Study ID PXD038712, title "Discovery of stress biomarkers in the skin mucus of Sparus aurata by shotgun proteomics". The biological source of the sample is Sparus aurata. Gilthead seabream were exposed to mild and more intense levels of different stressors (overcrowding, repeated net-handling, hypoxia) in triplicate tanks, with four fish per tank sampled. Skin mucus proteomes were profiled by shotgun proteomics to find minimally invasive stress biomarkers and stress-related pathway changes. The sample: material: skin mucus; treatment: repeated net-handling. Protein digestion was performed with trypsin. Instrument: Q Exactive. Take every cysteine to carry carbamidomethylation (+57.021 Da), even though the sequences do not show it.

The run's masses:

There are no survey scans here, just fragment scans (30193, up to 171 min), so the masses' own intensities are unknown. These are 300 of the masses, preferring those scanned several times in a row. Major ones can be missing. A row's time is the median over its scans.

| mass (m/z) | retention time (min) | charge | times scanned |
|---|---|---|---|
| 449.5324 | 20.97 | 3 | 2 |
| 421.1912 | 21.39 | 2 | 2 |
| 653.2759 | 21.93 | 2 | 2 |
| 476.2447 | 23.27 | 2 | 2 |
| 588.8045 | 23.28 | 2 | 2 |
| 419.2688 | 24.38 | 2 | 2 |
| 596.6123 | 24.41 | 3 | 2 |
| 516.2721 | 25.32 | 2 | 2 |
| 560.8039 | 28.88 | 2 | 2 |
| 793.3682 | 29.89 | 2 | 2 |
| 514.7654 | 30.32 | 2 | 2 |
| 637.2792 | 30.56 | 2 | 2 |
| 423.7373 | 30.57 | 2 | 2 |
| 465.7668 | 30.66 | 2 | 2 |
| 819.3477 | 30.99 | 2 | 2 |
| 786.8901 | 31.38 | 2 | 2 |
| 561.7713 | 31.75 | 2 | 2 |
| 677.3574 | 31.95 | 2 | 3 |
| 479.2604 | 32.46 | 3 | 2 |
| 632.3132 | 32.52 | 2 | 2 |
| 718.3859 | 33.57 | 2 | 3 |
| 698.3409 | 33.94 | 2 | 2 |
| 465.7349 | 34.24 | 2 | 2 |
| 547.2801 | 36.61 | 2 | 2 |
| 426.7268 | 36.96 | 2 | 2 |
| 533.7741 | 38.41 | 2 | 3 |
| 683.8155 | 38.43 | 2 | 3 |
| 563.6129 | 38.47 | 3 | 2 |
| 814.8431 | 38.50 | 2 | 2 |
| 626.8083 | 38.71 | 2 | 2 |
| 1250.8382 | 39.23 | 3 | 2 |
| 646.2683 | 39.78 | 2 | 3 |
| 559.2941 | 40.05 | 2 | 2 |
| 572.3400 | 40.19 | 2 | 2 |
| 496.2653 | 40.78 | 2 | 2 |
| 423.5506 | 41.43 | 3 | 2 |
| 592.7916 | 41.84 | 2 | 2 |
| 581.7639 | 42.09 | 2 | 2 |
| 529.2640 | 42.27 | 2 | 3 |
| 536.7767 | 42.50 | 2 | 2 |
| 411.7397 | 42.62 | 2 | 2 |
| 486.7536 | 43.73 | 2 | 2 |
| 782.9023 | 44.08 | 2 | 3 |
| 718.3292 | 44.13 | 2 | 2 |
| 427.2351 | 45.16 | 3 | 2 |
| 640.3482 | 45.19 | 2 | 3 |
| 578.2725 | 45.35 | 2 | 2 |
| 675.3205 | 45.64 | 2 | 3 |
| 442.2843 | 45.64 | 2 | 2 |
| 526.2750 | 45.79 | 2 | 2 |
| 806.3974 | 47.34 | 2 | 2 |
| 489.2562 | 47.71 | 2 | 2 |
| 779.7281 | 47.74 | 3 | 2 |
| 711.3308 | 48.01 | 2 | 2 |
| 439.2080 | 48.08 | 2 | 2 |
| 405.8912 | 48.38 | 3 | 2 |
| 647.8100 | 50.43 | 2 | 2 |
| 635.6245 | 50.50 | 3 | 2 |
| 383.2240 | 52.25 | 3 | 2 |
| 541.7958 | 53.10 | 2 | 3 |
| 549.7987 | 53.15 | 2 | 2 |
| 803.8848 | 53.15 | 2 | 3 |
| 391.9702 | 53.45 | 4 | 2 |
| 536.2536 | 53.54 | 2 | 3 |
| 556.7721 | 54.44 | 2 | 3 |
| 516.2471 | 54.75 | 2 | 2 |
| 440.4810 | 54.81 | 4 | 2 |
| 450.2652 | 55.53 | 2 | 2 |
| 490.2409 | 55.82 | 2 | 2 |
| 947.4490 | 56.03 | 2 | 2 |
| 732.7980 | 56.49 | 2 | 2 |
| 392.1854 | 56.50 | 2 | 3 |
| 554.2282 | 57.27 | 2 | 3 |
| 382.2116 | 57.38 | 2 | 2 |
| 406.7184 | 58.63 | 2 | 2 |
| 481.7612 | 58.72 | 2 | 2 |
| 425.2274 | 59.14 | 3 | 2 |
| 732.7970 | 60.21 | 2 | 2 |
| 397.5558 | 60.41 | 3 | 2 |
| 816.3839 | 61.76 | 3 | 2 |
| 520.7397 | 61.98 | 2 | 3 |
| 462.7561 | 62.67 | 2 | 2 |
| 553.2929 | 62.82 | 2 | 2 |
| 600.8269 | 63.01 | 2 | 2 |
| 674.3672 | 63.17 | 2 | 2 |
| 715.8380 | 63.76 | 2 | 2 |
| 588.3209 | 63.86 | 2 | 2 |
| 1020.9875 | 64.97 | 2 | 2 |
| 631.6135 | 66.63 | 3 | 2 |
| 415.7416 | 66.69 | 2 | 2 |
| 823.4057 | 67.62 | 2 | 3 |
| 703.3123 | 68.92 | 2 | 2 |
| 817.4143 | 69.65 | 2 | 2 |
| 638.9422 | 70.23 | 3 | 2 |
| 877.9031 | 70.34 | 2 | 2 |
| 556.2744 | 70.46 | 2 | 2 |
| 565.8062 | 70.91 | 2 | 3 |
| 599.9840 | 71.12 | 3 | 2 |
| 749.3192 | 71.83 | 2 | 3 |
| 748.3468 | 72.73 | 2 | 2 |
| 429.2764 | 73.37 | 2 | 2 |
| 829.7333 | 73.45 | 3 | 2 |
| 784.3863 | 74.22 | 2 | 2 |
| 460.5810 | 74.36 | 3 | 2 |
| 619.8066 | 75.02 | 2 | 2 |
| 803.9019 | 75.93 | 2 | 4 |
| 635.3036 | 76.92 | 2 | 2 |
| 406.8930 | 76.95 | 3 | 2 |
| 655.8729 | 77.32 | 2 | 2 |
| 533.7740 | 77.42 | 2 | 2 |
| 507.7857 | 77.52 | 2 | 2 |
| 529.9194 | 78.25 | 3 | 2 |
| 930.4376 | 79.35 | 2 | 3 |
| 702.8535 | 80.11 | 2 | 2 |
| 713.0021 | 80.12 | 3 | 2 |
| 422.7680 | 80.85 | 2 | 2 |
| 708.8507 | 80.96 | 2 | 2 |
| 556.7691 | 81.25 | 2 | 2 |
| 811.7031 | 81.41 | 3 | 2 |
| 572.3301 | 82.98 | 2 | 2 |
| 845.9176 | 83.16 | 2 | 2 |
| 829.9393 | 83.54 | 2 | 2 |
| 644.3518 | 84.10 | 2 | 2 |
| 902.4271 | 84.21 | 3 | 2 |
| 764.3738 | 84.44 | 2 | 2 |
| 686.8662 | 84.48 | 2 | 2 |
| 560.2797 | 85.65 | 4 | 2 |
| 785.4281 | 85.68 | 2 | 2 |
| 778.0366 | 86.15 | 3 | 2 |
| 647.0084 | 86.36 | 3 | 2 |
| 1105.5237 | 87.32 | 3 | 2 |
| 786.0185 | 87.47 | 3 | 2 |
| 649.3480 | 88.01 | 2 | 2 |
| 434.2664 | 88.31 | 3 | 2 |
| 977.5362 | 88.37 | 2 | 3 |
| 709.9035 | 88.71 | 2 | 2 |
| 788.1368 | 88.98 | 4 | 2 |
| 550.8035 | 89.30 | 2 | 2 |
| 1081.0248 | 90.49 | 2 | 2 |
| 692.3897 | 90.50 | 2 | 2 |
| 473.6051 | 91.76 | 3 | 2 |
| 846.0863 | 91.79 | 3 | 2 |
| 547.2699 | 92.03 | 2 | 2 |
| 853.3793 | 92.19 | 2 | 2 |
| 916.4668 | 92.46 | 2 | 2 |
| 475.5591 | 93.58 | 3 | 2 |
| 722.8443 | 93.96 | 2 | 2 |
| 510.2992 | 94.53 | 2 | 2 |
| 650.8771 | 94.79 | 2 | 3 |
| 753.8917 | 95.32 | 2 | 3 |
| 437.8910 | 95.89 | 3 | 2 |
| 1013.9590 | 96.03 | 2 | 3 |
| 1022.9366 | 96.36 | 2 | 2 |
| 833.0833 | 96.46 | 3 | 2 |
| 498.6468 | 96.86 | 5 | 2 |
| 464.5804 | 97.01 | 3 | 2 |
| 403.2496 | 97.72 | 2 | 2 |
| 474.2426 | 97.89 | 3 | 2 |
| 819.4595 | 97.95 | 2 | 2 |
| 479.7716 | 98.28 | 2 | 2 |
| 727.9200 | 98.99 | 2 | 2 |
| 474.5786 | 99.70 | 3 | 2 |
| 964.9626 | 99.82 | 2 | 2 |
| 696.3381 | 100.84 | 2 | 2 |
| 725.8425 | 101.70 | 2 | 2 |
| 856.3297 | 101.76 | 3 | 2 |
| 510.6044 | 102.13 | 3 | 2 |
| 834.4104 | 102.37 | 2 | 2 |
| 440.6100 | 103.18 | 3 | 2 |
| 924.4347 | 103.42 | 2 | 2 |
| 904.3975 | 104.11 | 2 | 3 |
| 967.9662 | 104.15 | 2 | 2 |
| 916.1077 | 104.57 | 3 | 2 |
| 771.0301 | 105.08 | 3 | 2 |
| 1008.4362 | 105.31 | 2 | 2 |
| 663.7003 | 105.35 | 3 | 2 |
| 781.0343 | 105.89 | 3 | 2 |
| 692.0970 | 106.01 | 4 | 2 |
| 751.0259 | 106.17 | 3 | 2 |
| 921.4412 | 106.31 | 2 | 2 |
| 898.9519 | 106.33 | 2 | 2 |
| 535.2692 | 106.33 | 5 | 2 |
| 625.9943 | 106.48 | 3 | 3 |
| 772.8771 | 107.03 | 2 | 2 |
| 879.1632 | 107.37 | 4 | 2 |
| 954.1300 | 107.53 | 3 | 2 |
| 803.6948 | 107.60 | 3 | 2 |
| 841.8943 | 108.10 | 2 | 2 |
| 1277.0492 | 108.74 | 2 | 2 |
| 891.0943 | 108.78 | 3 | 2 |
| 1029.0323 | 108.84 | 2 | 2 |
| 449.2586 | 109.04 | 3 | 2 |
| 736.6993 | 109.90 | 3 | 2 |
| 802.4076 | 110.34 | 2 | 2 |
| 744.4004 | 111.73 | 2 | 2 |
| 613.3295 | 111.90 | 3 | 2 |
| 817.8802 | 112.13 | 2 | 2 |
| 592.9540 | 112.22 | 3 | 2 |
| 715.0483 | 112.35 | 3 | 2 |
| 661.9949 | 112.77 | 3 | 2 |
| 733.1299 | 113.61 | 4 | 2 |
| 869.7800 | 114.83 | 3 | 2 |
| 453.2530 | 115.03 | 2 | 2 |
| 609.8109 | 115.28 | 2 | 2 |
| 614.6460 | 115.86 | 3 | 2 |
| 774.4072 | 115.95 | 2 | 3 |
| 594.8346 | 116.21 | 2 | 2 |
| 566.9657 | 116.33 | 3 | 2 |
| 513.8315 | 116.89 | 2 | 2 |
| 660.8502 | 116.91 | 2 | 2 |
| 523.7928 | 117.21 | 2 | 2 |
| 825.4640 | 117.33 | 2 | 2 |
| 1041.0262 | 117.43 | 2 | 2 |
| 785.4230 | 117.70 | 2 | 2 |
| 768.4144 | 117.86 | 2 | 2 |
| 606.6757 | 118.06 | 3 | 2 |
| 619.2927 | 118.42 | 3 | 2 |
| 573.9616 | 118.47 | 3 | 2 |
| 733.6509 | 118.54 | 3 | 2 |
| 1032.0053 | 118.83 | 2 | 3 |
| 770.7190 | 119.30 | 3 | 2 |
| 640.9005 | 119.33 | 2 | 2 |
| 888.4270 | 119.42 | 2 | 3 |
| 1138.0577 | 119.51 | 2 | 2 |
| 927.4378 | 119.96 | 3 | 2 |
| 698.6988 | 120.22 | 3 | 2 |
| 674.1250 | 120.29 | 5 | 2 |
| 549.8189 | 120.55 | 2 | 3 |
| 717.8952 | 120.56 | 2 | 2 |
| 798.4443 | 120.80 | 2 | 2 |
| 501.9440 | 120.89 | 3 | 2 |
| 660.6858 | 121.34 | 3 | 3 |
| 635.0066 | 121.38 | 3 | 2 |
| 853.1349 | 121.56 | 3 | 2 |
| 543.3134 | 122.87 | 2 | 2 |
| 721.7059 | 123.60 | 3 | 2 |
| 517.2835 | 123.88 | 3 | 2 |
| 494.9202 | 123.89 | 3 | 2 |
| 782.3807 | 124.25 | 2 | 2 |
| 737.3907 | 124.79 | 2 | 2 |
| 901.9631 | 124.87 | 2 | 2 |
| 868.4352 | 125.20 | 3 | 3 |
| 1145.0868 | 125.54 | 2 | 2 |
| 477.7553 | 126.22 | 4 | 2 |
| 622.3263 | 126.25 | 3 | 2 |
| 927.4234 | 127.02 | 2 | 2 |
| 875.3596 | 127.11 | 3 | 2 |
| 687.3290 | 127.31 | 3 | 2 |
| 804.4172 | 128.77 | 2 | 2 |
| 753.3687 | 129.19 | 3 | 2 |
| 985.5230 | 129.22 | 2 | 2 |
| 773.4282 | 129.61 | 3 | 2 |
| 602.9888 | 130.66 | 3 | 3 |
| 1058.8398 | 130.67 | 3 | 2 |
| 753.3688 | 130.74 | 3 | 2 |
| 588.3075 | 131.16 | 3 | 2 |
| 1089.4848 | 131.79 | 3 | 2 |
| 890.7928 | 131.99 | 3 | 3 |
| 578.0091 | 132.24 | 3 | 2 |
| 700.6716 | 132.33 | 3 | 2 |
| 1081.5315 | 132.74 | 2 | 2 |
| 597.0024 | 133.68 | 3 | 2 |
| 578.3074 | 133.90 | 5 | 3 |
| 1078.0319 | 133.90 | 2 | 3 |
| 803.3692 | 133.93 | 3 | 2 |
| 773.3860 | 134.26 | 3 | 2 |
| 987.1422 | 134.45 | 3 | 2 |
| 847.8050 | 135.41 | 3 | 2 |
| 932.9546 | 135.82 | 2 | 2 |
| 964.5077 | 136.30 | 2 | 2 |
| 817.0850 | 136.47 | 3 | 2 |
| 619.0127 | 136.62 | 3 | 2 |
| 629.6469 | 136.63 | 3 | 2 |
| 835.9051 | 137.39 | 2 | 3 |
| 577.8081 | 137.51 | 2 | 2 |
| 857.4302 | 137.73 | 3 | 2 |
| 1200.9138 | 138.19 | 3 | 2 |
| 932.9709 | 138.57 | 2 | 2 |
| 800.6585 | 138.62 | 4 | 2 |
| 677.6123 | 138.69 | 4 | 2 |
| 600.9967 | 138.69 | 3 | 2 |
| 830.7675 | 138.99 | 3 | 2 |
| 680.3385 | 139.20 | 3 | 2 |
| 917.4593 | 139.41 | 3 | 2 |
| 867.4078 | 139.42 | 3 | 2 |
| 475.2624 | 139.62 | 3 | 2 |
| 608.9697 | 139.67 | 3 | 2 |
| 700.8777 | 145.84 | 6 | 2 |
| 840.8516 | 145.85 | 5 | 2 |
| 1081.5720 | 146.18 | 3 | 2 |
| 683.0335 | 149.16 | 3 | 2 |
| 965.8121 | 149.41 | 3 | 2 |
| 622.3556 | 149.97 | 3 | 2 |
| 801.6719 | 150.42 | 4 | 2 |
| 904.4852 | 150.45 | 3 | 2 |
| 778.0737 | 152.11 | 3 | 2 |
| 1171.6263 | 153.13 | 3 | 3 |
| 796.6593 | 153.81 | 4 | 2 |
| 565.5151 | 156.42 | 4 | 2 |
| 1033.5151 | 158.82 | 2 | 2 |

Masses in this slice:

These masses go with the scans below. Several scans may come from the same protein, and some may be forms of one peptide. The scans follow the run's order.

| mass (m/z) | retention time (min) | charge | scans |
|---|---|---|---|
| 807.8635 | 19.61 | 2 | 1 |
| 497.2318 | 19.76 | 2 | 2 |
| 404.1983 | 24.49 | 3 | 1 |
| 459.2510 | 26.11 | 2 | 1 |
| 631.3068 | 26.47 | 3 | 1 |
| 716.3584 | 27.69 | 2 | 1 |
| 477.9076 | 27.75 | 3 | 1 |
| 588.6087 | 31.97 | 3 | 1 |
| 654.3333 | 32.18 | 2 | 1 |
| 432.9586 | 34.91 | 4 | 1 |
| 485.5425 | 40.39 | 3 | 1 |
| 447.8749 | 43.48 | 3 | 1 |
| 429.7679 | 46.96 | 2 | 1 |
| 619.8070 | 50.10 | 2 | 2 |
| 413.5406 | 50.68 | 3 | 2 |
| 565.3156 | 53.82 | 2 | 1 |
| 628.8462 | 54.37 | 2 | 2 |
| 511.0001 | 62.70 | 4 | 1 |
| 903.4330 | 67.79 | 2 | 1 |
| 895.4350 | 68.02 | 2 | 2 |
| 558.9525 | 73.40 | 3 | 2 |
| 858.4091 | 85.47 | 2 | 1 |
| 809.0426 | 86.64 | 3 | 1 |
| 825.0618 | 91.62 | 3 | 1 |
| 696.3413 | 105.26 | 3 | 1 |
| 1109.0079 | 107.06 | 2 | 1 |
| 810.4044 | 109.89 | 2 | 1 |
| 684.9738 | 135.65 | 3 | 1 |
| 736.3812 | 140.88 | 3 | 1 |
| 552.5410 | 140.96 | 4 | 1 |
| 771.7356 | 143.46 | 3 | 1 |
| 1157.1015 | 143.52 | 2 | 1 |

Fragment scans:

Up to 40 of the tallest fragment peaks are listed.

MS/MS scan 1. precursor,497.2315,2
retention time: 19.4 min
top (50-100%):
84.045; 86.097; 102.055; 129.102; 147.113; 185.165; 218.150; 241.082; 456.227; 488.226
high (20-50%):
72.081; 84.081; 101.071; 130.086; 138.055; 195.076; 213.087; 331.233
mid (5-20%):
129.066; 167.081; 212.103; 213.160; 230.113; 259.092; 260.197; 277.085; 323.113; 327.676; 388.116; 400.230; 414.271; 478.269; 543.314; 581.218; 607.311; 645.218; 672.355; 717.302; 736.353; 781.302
Matched peaks:
147.11,y1+
218.15,y2+
331.23,y3+
478.27,y4+
607.31,y5+
736.35,y6+
129.10,y1-H2O+
130.09,y1-NH3+
414.27,y4-CH4SO+
543.31,y5-CH4SO+
672.36,y6-CH4SO+
241.08,b2-NH3+
645.22,b5-H2O+
101.07,a1+
230.11,a2+
488.23,parent-H2O++
259.09,int(EE)
277.09,int(EM[+15.9949])
84.05,immonium E-H2O
84.08,immonium K-NH3
86.10,immonium L/I
102.06,immonium E
Candidate: QEEEM[+15.9949]LAK, probability 0.99
Source protein: Myosin-9 (MYH9, A0A671YF98)

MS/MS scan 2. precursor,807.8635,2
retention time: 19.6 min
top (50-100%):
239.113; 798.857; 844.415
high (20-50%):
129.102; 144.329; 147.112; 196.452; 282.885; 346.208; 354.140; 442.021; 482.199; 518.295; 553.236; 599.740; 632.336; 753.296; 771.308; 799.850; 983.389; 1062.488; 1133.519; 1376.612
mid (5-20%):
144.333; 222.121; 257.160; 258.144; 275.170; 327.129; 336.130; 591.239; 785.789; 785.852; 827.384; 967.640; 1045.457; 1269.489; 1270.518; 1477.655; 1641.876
Matched peaks:
147.11,y1+
275.17,y2+
346.21,y3+
518.30,y5+
632.34,y6+
844.42,y8+
1062.49,y10+
1133.52,y11+
1376.61,y13+
1477.66,y14+
239.11,b2+
354.14,b3+
482.20,b4+
553.24,b5+
771.31,b7+
983.39,b9+
599.74,b11++
129.10,y1-H2O+
257.16,y2-H2O+
258.14,y2-NH3+
827.38,y8-NH3+
1045.46,y10-NH3+
336.13,b3-H2O+
753.30,b7-H2O+
798.86,parent-H2O++
327.13,int(PDN)
Candidate: HTDQASMPDNTAAQK, probability 0.99
Source protein: Myosin-9 (MYH9, A0A671YF98)

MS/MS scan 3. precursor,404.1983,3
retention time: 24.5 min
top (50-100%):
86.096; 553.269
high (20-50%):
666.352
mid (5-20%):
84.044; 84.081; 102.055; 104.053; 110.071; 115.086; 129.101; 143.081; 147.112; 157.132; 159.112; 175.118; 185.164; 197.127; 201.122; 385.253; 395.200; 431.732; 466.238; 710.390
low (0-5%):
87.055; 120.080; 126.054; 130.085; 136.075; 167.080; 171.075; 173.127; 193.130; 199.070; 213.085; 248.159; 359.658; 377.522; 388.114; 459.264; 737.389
Matched peaks:
175.12,y1+
459.26,y4+
84.04,immonium E-H2O
86.10,immonium L/I
87.06,immonium N
102.06,immonium E
110.07,immonium H
Candidate: QLEDEHNGLR, probability 0.60
Source protein: Myosin-9 (MYH9, A0A671YF98), if the peptide is right
Probably co-isolated: AAISAGYR/2 at m/z 404.72, with b2+ 143.08, y4+ 466.24, y5+ 553.27, y6+ 666.35, y7+ 737.39

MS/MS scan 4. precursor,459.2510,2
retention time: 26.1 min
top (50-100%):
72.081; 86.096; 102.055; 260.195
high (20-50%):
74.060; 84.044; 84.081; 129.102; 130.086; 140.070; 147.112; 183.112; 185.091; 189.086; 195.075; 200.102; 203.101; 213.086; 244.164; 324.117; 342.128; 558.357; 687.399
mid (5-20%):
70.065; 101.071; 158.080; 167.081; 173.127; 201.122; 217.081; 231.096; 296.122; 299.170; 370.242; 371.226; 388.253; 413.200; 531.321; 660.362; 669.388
Matched peaks:
147.11,y1+
260.20,y2+
388.25,y3+
558.36,y5+
687.40,y6+
231.10,b2+
129.10,y1-H2O+
130.09,y1-NH3+
370.24,y3-H2O+
371.23,y3-NH3+
669.39,y6-H2O+
213.09,b2-H2O+
342.13,b3-H2O+
102.06,a1+
203.10,a2+
200.10,int(AQ)
299.17,int(VAQ)
72.08,immonium V
74.06,immonium T
84.04,immonium E-H2O
84.08,immonium K-NH3
86.10,immonium L/I
101.07,immonium Q
Candidate: ETEVAQLK, probability 0.99
Source protein: Myosin-9 (MYH9, A0A671YF98)

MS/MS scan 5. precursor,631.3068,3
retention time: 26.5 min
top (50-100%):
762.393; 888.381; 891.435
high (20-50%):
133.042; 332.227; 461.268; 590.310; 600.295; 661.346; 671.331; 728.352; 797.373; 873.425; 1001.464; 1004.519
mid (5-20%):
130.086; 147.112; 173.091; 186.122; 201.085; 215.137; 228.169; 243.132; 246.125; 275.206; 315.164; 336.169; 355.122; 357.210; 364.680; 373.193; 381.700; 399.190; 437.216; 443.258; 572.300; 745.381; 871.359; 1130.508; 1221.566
Matched peaks:
147.11,y1+
275.21,y2+
332.23,y3+
461.27,y4+
590.31,y5+
661.35,y6+
762.39,y7+
381.70,y7++
891.44,y8+
1004.52,y9+
1221.57,y11+
228.17,b2+
357.21,b3+
600.30,b5+
671.33,b6+
336.17,b6++
728.35,b7+
364.68,b7++
888.38,b8+
1001.46,b9+
1130.51,b10+
130.09,y1-NH3+
443.26,y4-H2O+
572.30,y5-H2O+
873.43,y8-H2O+
437.22,y8-H2O++
871.36,b8-NH3+
173.09,int(TA)
186.12,int(GK)
201.09,int(AE)
215.14,int(LE-CO)
243.13,int(LE)
315.16,int(EGK)
133.04,immonium C(cam)
Candidate: KVEQDAGCLETAEEGKK, probability 0.99
Source protein: Myosin-9 (MYH9, A0A671YF98)

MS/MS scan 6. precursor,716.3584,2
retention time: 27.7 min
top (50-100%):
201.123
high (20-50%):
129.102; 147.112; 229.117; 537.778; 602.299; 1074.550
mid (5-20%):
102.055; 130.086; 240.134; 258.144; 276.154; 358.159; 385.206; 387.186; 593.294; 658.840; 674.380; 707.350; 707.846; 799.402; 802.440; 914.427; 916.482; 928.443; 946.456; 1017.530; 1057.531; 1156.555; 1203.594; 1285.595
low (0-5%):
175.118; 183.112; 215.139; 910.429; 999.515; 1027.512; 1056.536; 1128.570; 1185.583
Matched peaks:
147.11,y1+
276.15,y2+
674.38,y5+
802.44,y6+
916.48,y7+
1017.53,y8+
1074.55,y9+
537.78,y9++
1203.59,y10+
602.30,y10++
658.84,y11++
229.12,b2+
358.16,b3+
914.43,b8+
1027.51,b9+
1156.56,b10+
1285.60,b11+
129.10,y1-H2O+
130.09,y1-NH3+
258.14,y2-H2O+
387.19,y3-H2O+
999.52,y8-H2O+
1056.54,y9-H2O+
1057.53,y9-NH3+
1185.58,y10-H2O+
593.29,y10-H2O++
201.12,a2+
707.35,parent-H2O++
707.85,parent-NH3++
102.06,immonium E
Candidate: DLEGTNQRLEEK, probability 0.99
Source protein: Myosin-9 (MYH9, A0A671YF98)

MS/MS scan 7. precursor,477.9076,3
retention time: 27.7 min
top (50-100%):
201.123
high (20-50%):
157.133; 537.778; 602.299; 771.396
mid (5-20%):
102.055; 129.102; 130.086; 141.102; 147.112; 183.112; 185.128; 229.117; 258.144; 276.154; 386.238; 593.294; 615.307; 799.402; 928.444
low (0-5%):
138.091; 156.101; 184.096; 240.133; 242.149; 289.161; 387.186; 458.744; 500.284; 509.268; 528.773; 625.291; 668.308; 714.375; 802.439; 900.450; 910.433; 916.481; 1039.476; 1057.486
The same neutral mass as scan 6, in a different charge state and at about the same time. The peaks in common include that scan's b2+, y1+, y2+, y6+, y7+, y9++ and y10++.
Matched peaks:
147.11,y1+
276.15,y2+
802.44,y6+
916.48,y7+
458.74,y7++
509.27,y8++
537.78,y9++
602.30,y10++
229.12,b2+
129.10,y1-H2O+
130.09,y1-NH3+
258.14,y2-H2O+
387.19,y3-H2O+
528.77,y9-H2O++
593.29,y10-H2O++
201.12,a2+
102.06,immonium E
Candidate: DLEGTNQRLEEK, probability 0.99
Source protein: Myosin-9 (MYH9, A0A671YF98)

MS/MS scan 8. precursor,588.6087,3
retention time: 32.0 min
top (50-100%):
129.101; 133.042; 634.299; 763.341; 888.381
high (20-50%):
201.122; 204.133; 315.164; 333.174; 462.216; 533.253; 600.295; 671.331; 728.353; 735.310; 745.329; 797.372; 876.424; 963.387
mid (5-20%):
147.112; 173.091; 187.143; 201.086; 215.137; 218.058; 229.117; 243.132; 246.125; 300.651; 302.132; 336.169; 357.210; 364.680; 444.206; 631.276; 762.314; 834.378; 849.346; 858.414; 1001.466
Relative to scan 5, the neutral mass is about 128.09 Da lighter. The peaks in common include that scan's b5+, b6+, b6++, b7+, b7++, b8+, b9+ and y1+. Moved by the same mass: scan 5's y3+ to 204.13 (y2+ here), y4+ to 333.17 (y3+ here), y5+ to 462.22 (y4+ here), y6+ to 533.25 (y5+ here), y7+ to 634.30 (y6+ here).
Matched peaks:
147.11,y1+
204.13,y2+
333.17,y3+
462.22,y4+
533.25,y5+
634.30,y6+
763.34,y7+
876.42,y8+
357.21,b3+
600.30,b5+
300.65,b5++
671.33,b6+
336.17,b6++
728.35,b7+
364.68,b7++
888.38,b8+
1001.47,b9+
129.10,y1-H2O+
315.16,y3-H2O+
444.21,y4-H2O+
745.33,y7-H2O+
858.41,y8-H2O+
173.09,int(TA)
201.09,int(AE)
201.12,int(VE-CO)
215.14,int(LE-CO)
218.06,int(GC)
229.12,int(VE)
243.13,int(LE)
302.13,int(ETA)
133.04,immonium C(cam)
Candidate: KVEQDAGCLETAEEGK, probability 0.99
Source protein: Myosin-9 (MYH9, A0A671YF98)

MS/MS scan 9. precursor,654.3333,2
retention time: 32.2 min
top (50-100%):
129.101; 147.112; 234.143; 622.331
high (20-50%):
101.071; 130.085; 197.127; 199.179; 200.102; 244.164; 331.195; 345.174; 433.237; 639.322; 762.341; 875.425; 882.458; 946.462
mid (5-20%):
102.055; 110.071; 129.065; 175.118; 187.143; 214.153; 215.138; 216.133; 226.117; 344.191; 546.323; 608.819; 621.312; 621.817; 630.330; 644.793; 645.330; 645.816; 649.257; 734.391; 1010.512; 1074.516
Matched peaks:
147.11,y1+
234.14,y2+
433.24,y4+
546.32,y5+
649.26,b5+
762.34,b6+
875.43,b7+
946.46,b8+
1074.52,b9+
129.10,y1-H2O+
130.09,y1-NH3+
216.13,y2-H2O+
344.19,y3-H2O+
345.17,y3-NH3+
882.46,b8-CH4SO+
622.33,parent-CH4SO++
645.33,parent-H2O++
645.82,parent-NH3++
200.10,int(AQ)
101.07,immonium Q
102.06,immonium E
Candidate: M[+15.9949]SREEILAQSK, probability 0.99
Source protein: Myosin-9 (MYH9, A0A671YF98)

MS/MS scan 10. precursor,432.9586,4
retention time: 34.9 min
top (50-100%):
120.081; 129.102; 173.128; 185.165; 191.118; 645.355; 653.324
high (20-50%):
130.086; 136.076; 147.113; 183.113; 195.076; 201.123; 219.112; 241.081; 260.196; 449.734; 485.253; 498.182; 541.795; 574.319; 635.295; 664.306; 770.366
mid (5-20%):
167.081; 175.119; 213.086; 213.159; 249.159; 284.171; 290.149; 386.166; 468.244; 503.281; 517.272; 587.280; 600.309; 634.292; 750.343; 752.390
Matched peaks:
147.11,y1+
284.17,y2+
770.37,y6+
449.73,y7++
485.25,y8++
541.80,y9++
129.10,y1-H2O+
130.09,y1-NH3+
241.08,b2-NH3+
498.18,b4-H2O+
Candidate: QEEEMLAKDEELHK, probability 0.90
Source protein: Myosin-9 (MYH9, A0A671YF98)
Probably co-isolated: AFAAGADIK/2 at m/z 432.23, with b2+ 219.11, y2+ 260.20, b3+ 290.15, y5+ 503.28, y6+ 574.32, y7+ 645.36

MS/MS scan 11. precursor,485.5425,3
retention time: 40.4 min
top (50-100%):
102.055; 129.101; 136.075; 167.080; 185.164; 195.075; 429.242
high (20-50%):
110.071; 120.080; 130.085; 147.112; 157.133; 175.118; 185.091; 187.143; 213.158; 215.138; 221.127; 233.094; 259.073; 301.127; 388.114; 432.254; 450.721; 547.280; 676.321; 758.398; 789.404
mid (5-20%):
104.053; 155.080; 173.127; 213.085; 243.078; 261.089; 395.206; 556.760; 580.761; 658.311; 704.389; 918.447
Matched peaks:
147.11,y1+
432.25,y3+
547.28,y4+
676.32,y5+
789.40,y6+
395.21,y6++
918.45,y7+
129.10,y1-H2O+
130.09,y1-NH3+
658.31,y5-H2O+
450.72,y7-H2O++
580.76,y9-H2O++
213.09,b2-CH4SO+
259.07,b2-H2O+
388.11,b3-H2O+
102.06,a1+
104.05,immonium M
Candidate: EM[+15.9949]EMELEDERK, probability 0.80 or EMEM[+15.9949]ELEDERK, probability 0.20
The peaks do not settle the modification site.
Source protein: Myosin-9 (MYH9, A0A671YF98)

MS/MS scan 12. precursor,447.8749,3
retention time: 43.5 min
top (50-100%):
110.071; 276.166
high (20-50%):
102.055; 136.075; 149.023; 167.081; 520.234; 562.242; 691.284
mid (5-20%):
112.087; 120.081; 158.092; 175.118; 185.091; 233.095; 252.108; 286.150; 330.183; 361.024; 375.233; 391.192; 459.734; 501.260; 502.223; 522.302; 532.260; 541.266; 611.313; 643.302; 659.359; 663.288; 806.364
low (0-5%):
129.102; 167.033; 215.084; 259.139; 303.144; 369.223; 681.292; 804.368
Matched peaks:
175.12,y1+
276.17,y2+
391.19,y3+
520.23,y4+
459.73,y7++
541.27,y8++
158.09,y1-NH3+
259.14,y2-NH3+
502.22,y4-H2O+
252.11,y4-NH3++
532.26,y8-H2O++
562.24,b4-H2O+
691.28,b5-H2O+
804.37,b6-H2O+
102.06,a1+
233.10,a2+
286.15,int(RE)
112.09,immonium R-NH3
136.08,immonium Y
Candidate: EMYRELEDTR, probability 0.99
Source protein: Myosin-9 (MYH9, A0A671YF98)
Probably co-isolated: HNSPSSAHFLSR/3 at m/z 447.22, with y3+ 375.23, y4+ 522.30, y5+ 659.36, b7+ 681.29

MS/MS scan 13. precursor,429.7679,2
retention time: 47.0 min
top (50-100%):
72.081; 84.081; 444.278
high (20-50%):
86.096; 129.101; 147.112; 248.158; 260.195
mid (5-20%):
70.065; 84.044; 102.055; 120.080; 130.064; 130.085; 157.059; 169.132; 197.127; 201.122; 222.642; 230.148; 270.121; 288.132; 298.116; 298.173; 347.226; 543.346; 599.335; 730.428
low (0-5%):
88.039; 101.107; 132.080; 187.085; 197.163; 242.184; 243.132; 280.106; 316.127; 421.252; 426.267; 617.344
Matched peaks:
147.11,y1+
260.20,y2+
617.34,y5+
730.43,y6+
242.18,b2+
599.34,b5+
129.10,y1-H2O+
130.09,y1-NH3+
101.11,a1+
421.25,parent-NH3++
84.04,immonium E-H2O
84.08,immonium K-NH3
86.10,immonium L/I
88.04,immonium D
102.06,immonium E
Candidate: KLELDLK, probability 0.35 or KIELDIK, probability 0.35 or KIEDLLK, probability 0.20
Source protein: Myosin-9 (MYH9, A0A671YF98), if the peptide is right

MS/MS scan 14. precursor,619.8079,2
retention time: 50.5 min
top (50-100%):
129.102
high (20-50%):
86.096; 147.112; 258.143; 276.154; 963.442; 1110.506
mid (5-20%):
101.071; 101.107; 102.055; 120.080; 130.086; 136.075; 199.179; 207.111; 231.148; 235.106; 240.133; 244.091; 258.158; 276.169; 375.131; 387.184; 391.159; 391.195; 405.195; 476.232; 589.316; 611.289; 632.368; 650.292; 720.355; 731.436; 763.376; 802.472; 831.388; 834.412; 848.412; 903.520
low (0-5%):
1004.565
Matched peaks:
147.11,y1+
276.15,y2+
405.20,y3+
476.23,y4+
589.32,y5+
720.36,y6+
848.41,y7+
1110.51,y9+
276.17,b2+
391.20,b3+
650.29,b5+
763.38,b6+
834.41,b7+
129.10,y1-H2O+
130.09,y1-NH3+
258.14,y2-H2O+
387.18,y3-H2O+
831.39,y7-NH3+
258.16,b2-H2O+
101.11,a1+
611.29,parent-NH3++
244.09,int(DQ)
375.13,int(DQM)
391.16,int(FDQ)
86.10,immonium L/I
101.07,immonium Q
102.06,immonium E
120.08,immonium F
Candidate: KFDQMLAEEK, probability 0.99
Source protein: Myosin-9 (MYH9, A0A671YF98)

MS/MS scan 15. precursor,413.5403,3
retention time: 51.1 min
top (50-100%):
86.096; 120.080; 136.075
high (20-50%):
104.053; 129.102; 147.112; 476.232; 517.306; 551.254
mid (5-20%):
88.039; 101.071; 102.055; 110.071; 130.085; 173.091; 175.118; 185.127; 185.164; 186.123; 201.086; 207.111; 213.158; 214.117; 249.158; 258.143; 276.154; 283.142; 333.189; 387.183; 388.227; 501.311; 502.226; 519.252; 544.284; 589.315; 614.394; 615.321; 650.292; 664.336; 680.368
The same neutral mass as scan 14, at another charge. Recurring here: scan 14's b5+, y1+, y2+, y4+ and y5+.
Matched peaks:
147.11,y1+
276.15,y2+
476.23,y4+
589.32,y5+
519.25,b4+
650.29,b5+
129.10,y1-H2O+
130.09,y1-NH3+
258.14,y2-H2O+
387.18,y3-H2O+
502.23,b4-NH3+
173.09,int(AE-CO)
185.13,int(LA)
201.09,int(AE)
86.10,immonium L/I
88.04,immonium D
101.07,immonium Q
102.06,immonium E
104.05,immonium M
120.08,immonium F
Candidate: KFDQMLAEEK, probability 0.99
Source protein: Myosin-9 (MYH9, A0A671YF98)

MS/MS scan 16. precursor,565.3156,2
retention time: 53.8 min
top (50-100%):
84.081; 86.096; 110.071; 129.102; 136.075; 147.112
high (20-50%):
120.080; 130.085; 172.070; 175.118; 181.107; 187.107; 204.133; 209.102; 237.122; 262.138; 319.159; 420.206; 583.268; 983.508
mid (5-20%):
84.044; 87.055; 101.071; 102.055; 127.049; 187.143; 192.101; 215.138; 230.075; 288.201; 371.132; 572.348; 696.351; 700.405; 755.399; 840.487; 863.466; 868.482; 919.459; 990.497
Matched peaks:
147.11,y1+
262.14,y2+
755.40,b7+
868.48,b8+
983.51,b9+
129.10,y1-H2O+
130.09,y1-NH3+
187.11,a2+
840.49,a8+
84.08,immonium K-NH3
86.10,immonium L/I
Candidate: DVDRIVGLDK, probability 0.90
Source protein: a variant or close relative of Myosin-9 (MYH9, A0A671YF98)

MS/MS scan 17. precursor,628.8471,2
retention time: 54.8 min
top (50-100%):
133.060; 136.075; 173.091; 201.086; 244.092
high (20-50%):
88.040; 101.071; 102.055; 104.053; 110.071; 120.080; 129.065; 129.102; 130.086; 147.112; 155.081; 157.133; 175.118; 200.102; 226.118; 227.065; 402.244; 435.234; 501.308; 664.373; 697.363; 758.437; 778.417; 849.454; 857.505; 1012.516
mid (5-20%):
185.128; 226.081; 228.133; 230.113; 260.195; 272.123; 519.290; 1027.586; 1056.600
Matched peaks:
147.11,y1+
260.20,y2+
758.44,y6+
857.51,y7+
1056.60,y9+
201.09,b2+
272.12,b3+
129.10,y1-H2O+
130.09,y1-NH3+
173.09,a2+
101.07,immonium Q
102.06,immonium E
Candidate: AEAQVQELQLK, probability 0.99
Source protein: Myosin-9 (MYH9, A0A671YF98)
Probably co-isolated: DQYANYVVQR/2 at m/z 628.31, with y1+ 175.12, b2+ 244.09, y3+ 402.24, y5+ 664.37, y6+ 778.42, y7+ 849.45, y8+ 1012.52

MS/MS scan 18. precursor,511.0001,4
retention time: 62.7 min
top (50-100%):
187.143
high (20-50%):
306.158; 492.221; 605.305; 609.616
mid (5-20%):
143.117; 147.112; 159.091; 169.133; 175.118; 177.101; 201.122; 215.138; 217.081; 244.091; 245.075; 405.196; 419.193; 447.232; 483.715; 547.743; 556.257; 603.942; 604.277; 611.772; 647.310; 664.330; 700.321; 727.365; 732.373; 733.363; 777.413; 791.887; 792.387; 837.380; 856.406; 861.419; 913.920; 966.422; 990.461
Matched peaks:
175.12,y1+
306.16,y2+
492.22,y4+
605.31,y5+
733.36,y6+
861.42,y7+
990.46,y8+
727.37,y12++
791.89,y13++
856.41,y14++
913.92,y15++
609.62,y15+++
647.31,y16+++
215.14,b2+
187.14,a2+
217.08,int(DE-CO)
245.08,int(DE)
792.39,y13++ isotope
Candidate: TLDEEARVHEQQLGEMR, probability 0.99
Source protein: Myosin-9 (MYH9, A0A671YF98)

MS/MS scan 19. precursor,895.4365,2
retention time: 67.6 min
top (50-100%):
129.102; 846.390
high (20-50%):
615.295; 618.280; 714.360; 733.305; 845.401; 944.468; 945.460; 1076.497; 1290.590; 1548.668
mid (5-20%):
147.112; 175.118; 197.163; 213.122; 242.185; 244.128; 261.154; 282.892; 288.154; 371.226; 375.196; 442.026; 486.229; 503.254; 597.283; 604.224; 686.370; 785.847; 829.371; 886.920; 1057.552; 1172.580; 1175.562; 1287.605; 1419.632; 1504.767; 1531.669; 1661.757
Matched peaks:
147.11,y1+
261.15,y2+
375.20,y3+
503.25,y4+
618.28,y5+
733.31,y6+
846.39,y7+
945.46,y8+
1076.50,y9+
1175.56,y10+
1290.59,y11+
1419.63,y12+
1548.67,y13+
1661.76,y14+
242.19,b2+
371.23,b3+
615.30,b5+
714.36,b6+
845.40,b7+
944.47,b8+
1057.55,b9+
1172.58,b10+
1287.61,b11+
129.10,y1-H2O+
244.13,y2-NH3+
486.23,y4-NH3+
597.28,b5-H2O+
686.37,a6+
886.92,parent-NH3++
Candidate: KIEEDVMVLDDQNNK, probability 0.99
Source protein: Myosin-9 (MYH9, A0A671YF98)

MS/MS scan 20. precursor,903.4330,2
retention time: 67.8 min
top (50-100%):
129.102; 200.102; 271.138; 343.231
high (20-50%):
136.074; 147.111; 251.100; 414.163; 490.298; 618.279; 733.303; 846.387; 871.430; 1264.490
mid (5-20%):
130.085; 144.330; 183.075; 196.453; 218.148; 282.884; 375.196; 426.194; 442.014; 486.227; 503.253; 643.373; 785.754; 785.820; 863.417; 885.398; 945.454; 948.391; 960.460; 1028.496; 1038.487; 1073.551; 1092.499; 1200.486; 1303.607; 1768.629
Relative to scan 19, the neutral mass is about 15.99 Da heavier. Recurring here: that scan's y1+, y3+, y4+, y5+, y6+, y7+ and y8+. Moved by the same mass: scan 19's b8+ to 960.46, b9+ to 1073.55, b11+ to 1303.61, y9+ to 1092.50.
Matched peaks:
147.11,y1+
375.20,y3+
503.25,y4+
618.28,y5+
733.30,y6+
846.39,y7+
945.45,y8+
1092.50,y9+
960.46,b8+
1073.55,b9+
1303.61,b11+
129.10,y1-H2O+
130.09,y1-NH3+
486.23,y4-NH3+
1028.50,y9-CH4SO+
343.23,a3+
871.43,parent-CH4SO++
Candidate: KIEEDVM[+15.9949]VLDDQNNK, probability 0.99
Source protein: Myosin-9 (MYH9, A0A671YF98)

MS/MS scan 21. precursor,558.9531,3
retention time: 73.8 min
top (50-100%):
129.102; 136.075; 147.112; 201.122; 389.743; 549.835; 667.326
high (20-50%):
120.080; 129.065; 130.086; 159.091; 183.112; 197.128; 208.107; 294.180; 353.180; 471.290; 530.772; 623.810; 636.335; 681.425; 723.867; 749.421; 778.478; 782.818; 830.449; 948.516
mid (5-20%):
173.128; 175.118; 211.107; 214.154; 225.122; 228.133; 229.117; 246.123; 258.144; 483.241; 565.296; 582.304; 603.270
Matched peaks:
147.11,y1+
636.34,y5+
749.42,y6+
948.52,y8+
225.12,b2+
353.18,b3+
129.10,y1-H2O+
130.09,y1-NH3+
197.13,a2+
Candidate: [-17.0265]-QLQM[+15.9949]VQAQLTEMKK, probability 0.90
Source protein: Myosin-9 (MYH9, A0A671YF98)

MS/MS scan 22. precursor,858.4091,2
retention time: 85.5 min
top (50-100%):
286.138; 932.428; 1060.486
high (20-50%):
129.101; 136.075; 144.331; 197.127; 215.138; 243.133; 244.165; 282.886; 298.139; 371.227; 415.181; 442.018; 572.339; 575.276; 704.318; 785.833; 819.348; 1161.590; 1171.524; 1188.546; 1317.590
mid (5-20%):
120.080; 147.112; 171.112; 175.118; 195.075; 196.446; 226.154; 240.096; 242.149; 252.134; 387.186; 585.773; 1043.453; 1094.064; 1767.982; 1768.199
Matched peaks:
175.12,y1+
575.28,y5+
704.32,y6+
819.35,y7+
932.43,y8+
1060.49,y9+
1188.55,y10+
1317.59,y11+
171.11,b2+
286.14,b3+
1043.45,y9-NH3+
1171.52,y10-NH3+
585.77,y10-H2O++
215.14,int(LE-CO)
242.15,int(QL)
243.13,int(LE)
415.18,int(GDLE)
Candidate: IGDLEQQLDEEEAAR, probability 0.99
Source protein: Myosin-9 (MYH9, A0A671YF98)

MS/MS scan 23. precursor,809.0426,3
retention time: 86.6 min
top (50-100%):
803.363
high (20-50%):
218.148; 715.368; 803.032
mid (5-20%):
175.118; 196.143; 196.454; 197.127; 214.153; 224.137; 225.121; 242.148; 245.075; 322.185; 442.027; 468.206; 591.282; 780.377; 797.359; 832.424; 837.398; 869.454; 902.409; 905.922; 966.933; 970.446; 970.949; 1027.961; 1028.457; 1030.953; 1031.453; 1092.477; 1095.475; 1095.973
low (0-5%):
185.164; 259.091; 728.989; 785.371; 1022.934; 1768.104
Matched peaks:
218.15,y2+
780.38,y13++
837.40,y14++
905.92,y15++
970.45,y16++
1027.96,y17++
1092.48,y18++
242.15,b2+
224.14,b2-H2O+
225.12,b2-NH3+
468.21,b4-H2O+
902.41,b15-NH3++
966.93,b16-NH3++
1030.95,b17-H2O++
1031.45,b17-NH3++
1095.48,b18-H2O++
1095.97,b18-NH3++
214.15,a2+
803.03,parent-H2O+++
803.36,parent-NH3+++
245.08,int(ED)
259.09,int(EE)
970.95,y16++ isotope
1028.46,y17++ isotope
Candidate: QLEDEHNGLREQLEEEEEAK, probability 0.90
Source protein: Myosin-9 (MYH9, A0A671YF98)

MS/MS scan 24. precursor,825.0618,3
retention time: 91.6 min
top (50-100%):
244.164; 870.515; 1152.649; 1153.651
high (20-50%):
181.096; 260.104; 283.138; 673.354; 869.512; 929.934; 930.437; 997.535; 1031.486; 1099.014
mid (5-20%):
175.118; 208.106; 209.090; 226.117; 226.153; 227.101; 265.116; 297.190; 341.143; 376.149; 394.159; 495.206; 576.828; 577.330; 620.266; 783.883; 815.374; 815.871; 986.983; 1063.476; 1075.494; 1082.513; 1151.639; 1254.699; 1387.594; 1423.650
Matched peaks:
1075.49,y9+
929.93,y16++
260.10,b2+
1099.01,y19-NH3++
930.44,y16++ isotope
Candidate: MQQNIGDLEQQLDEEEAARQK, probability 0.60
Source protein: Myosin-9 (MYH9, A0A671YF98), if the peptide is right

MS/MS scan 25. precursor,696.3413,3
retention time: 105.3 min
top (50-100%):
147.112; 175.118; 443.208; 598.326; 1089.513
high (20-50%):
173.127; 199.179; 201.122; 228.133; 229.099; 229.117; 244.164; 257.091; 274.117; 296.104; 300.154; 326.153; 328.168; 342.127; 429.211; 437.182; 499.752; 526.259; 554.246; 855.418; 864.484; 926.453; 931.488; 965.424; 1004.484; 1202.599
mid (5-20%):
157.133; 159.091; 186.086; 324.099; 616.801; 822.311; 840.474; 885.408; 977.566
Matched peaks:
175.12,y1+
526.26,y4+
855.42,y7+
926.45,y8+
1089.51,y9+
1202.60,y10+
554.25,b4+
326.15,b5++
885.41,b7+
443.21,b7++
499.75,b8++
616.80,b10++
Candidate: RHEMPPHIYAITDTSYR, probability 0.99
Source protein: Myosin-9 (MYH9, A0A671YF98)

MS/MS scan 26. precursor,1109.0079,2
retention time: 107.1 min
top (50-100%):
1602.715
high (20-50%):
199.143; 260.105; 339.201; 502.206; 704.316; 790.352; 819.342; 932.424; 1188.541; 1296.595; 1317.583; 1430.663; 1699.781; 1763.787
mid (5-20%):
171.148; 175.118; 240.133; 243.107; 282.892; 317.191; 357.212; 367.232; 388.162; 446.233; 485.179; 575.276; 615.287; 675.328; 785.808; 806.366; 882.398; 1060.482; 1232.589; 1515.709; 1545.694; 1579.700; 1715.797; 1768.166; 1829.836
Against scan 22, this peptide measures about 501.20 Da heavier. Shared peaks include that scan's y1+, y5+, y6+, y7+, y8+, y9+, y10+ and y11+.
Matched peaks:
175.12,y1+
317.19,y3+
446.23,y4+
575.28,y5+
704.32,y6+
819.34,y7+
932.42,y8+
1060.48,y9+
1188.54,y10+
1317.58,y11+
1430.66,y12+
1545.69,y13+
1602.72,y14+
1715.80,y15+
1829.84,y16+
260.11,b2+
388.16,b3+
502.21,b4+
615.29,b5+
485.18,b4-NH3+
243.11,int(QN)
Candidate: MQQNIGDLEQQLDEEEAAR, probability 0.99
Source protein: Myosin-9 (MYH9, A0A671YF98)

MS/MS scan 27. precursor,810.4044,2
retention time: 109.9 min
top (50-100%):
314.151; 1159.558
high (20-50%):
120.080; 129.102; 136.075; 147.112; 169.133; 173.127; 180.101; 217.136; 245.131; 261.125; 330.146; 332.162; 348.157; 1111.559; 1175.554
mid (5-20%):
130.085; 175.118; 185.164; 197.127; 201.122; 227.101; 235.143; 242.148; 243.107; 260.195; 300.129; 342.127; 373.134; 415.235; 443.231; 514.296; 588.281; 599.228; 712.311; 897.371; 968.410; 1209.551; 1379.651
Matched peaks:
147.11,y1+
260.20,y2+
1175.55,y10+
588.28,y10++
245.13,b2+
332.16,b3+
129.10,y1-H2O+
130.09,y1-NH3+
1111.56,y10-CH4SO+
314.15,b3-H2O+
217.14,a2+
342.13,int(PED)
373.13,int(DEQ)
599.23,int(PEDEQ)
712.31,int(PEDEQI)
Candidate: IMSIPEDEQIGM[+15.9949]LK, probability 0.65 or IM[+15.9949]SIPEDEQIGMLK, probability 0.25
The peaks do not settle the modification site.
Source protein: Myosin-9 (MYH9, A0A671YF98)
Probably co-isolated: NQGLLQAAEECFNK/2 at m/z 811.38, with b2+ 243.11, b3+ 300.13, y7+ 897.37, y8+ 968.41, y10+ 1209.55, y12+ 1379.65

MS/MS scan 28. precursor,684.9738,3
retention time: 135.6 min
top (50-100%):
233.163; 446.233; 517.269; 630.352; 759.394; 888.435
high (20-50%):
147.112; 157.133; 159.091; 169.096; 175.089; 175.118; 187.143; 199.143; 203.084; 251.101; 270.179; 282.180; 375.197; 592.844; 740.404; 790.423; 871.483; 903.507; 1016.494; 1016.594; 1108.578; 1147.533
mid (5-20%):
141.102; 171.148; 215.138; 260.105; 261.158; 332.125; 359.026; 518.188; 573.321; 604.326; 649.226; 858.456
Matched peaks:
175.12,y1+
375.20,y3+
446.23,y4+
517.27,y5+
630.35,y6+
759.39,y7+
888.44,y8+
1016.49,y9+
1147.53,y10+
203.08,b2+
332.13,b3+
518.19,b5+
175.09,a2+
260.11,int(QM)
Candidate: AMEADM[+15.9949]LQMQEELAAAER, probability 0.50 or AMEADMLQM[+15.9949]QEELAAAER, probability 0.50
The peaks do not settle the modification site.
Source protein: Myosin-9 (MYH9, A0A671YF98)

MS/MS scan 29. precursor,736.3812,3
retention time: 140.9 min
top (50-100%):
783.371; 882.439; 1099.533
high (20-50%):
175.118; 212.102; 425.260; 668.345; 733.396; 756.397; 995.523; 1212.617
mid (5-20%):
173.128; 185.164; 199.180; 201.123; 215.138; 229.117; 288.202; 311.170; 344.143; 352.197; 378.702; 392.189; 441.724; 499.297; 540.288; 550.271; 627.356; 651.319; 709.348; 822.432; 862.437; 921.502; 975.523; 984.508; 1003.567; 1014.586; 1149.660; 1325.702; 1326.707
Matched peaks:
175.12,y1+
288.20,y2+
425.26,y3+
540.29,y4+
668.35,y5+
783.37,y6+
392.19,y6++
882.44,y7+
441.72,y7++
995.52,y8+
499.30,b4+
627.36,b5+
756.40,b6+
378.70,b6++
984.51,b8+
1099.53,b9+
550.27,b9++
1212.62,b10+
1325.70,b11+
651.32,y5-NH3+
201.12,int(LD-CO)
229.12,int(LD)
344.14,int(LDD)
1326.71,b11+ isotope
Candidate: TRLQQELDDLLVDQDHLR, probability 0.90
Source protein: Myosin-9 (MYH9, A0A671YF98)

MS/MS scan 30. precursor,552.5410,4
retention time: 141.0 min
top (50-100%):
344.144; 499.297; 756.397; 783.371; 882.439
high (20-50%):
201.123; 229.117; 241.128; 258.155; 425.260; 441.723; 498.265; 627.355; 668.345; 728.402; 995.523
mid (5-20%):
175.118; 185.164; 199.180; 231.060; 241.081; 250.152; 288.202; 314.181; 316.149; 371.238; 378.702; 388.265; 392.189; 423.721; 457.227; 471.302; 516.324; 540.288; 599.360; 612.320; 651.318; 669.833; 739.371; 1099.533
Same neutral mass as scan 29, in a different charge state and at about the same time. The peaks in common include that scan's y3+, y4+, y5+, y6+, y6++, y7+, y7++ and y8+.
Matched peaks:
175.12,y1+
288.20,y2+
425.26,y3+
540.29,y4+
668.35,y5+
783.37,y6+
392.19,y6++
882.44,y7+
441.72,y7++
995.52,y8+
498.27,y8++
612.32,y10++
669.83,y11++
258.16,b2+
371.24,b3+
499.30,b4+
250.15,b4++
627.36,b5+
314.18,b5++
756.40,b6+
378.70,b6++
1099.53,b9+
651.32,y5-NH3+
241.13,b2-NH3+
739.37,b6-NH3+
471.30,a4+
599.36,a5+
728.40,a6+
201.12,int(LD-CO)
229.12,int(LD)
231.06,int(DD)
344.14,int(LDD)
457.23,int(LDDL)
Candidate: TRLQQELDDLLVDQDHLR, probability 0.99
Source protein: Myosin-9 (MYH9, A0A671YF98)

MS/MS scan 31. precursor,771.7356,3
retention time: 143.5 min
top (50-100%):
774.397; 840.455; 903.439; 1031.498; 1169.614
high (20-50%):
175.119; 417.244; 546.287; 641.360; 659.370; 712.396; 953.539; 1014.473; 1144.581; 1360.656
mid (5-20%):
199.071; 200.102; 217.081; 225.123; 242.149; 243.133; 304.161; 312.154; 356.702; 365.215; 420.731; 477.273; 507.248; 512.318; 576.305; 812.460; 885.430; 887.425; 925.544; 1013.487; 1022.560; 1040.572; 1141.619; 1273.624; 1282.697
Matched peaks:
175.12,y1+
304.16,y2+
417.24,y3+
546.29,y4+
659.37,y5+
774.40,y6+
903.44,y7+
1031.50,y8+
1144.58,y9+
1273.62,y10+
1360.66,y11+
512.32,b4+
641.36,b5+
712.40,b6+
356.70,b6++
840.46,b7+
420.73,b7++
953.54,b8+
477.27,b8++
1040.57,b9+
1169.61,b10+
1282.70,b11+
885.43,y7-H2O+
1013.49,y8-H2O+
1014.47,y8-NH3+
507.25,y8-H2O++
1022.56,b9-H2O+
576.31,b10-H2O++
812.46,a7+
925.54,a8+
1141.62,a10+
199.07,int(SE-H2O)
200.10,int(AQ)
217.08,int(SE)
225.12,int(EL-H2O)
242.15,int(QL)
243.13,int(EL)
Candidate: IRELEAQLSELQEDLELER, probability 0.99
Source protein: Myosin-9 (MYH9, A0A671YF98)

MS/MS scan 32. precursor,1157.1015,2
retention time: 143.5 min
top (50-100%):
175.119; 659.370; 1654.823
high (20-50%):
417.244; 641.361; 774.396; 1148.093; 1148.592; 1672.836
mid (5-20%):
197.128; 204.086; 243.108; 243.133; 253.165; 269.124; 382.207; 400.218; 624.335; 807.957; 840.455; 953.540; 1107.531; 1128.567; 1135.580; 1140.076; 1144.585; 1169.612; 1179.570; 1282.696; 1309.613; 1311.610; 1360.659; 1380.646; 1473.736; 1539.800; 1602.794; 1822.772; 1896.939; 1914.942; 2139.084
The same neutral mass as scan 31, at another charge and at about the same time. The peaks in common include that scan's b10+, b11+, y1+, y3+, y5+, y6+, y9+ and y11+.
Matched peaks:
175.12,y1+
417.24,y3+
659.37,y5+
774.40,y6+
1144.59,y9+
1360.66,y11+
1473.74,y12+
1672.84,y14+
641.36,b5+
840.46,b7+
953.54,b8+
1169.61,b10+
1282.70,b11+
1539.80,b13+
1654.82,b14+
1896.94,b16+
2139.08,b18+
400.22,y3-NH3+
253.17,b2-NH3+
382.21,b3-NH3+
624.34,b5-NH3+
1148.09,parent-H2O++
1148.59,parent-NH3++
243.13,int(EL)
Candidate: IRELEAQLSELQEDLELER, probability 0.99
Source protein: Myosin-9 (MYH9, A0A671YF98)

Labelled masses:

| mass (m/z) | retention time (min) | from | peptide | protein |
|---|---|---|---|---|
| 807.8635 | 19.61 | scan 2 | HTDQASMPDNTAAQK | MYH9 |
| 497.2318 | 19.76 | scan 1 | QEEEM[+15.9949]LAK | MYH9 |
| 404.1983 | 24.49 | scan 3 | QLEDEHNGLR (uncertain) | MYH9, if the peptide is right |
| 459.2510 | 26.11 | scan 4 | ETEVAQLK | MYH9 |
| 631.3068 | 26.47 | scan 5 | KVEQDAGCLETAEEGKK | MYH9 |
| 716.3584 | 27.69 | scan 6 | DLEGTNQRLEEK | MYH9 |
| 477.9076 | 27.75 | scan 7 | DLEGTNQRLEEK | MYH9 |
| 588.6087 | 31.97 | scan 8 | KVEQDAGCLETAEEGK | MYH9 |
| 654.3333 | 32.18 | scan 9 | M[+15.9949]SREEILAQSK | MYH9 |
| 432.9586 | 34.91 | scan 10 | QEEEMLAKDEELHK | MYH9 |
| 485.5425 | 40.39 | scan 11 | EM[+15.9949]EMELEDERK (site uncertain) | MYH9 |
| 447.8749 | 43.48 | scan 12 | EMYRELEDTR | MYH9 |
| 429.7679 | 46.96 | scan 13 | KLELDLK (only a guess) | MYH9, if the peptide is right |
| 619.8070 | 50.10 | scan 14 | KFDQMLAEEK | MYH9 |
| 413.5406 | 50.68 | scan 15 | KFDQMLAEEK | MYH9 |
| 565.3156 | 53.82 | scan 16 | DVDRIVGLDK | a variant or close relative of MYH9 |
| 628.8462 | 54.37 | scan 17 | AEAQVQELQLK | MYH9 |
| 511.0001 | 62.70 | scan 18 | TLDEEARVHEQQLGEMR | MYH9 |
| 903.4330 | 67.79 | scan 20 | KIEEDVM[+15.9949]VLDDQNNK | MYH9 |
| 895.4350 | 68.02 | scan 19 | KIEEDVMVLDDQNNK | MYH9 |
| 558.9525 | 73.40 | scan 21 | [-17.0265]-QLQM[+15.9949]VQAQLTEMKK | MYH9 |
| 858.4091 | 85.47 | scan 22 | IGDLEQQLDEEEAAR | MYH9 |
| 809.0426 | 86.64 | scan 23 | QLEDEHNGLREQLEEEEEAK | MYH9 |
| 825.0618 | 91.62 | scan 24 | MQQNIGDLEQQLDEEEAARQK (uncertain) | MYH9, if the peptide is right |
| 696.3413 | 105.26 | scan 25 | RHEMPPHIYAITDTSYR | MYH9 |
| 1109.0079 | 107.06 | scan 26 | MQQNIGDLEQQLDEEEAAR | MYH9 |
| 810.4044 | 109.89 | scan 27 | IMSIPEDEQIGM[+15.9949]LK (site uncertain) | MYH9 |
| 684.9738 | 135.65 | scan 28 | AMEADM[+15.9949]LQMQEELAAAER (site uncertain) | MYH9 |
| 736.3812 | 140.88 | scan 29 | TRLQQELDDLLVDQDHLR | MYH9 |
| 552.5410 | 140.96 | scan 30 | TRLQQELDDLLVDQDHLR | MYH9 |
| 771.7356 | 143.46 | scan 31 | IRELEAQLSELQEDLELER | MYH9 |
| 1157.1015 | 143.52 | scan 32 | IRELEAQLSELQEDLELER | MYH9 |

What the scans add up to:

- Scans 1, 2, 4, 5, 6, 7, 8, 9, 10, 11, 12, 14, 15, 16, 17, 18, 19, 20, 21, 22, 23, 25, 26, 27, 28, 29, 30, 31 and 32: 24 peptides of Myosin-9 (MYH9, A0A671YF98) or of its close relatives. Scans 3, 13 and 24 may belong here too.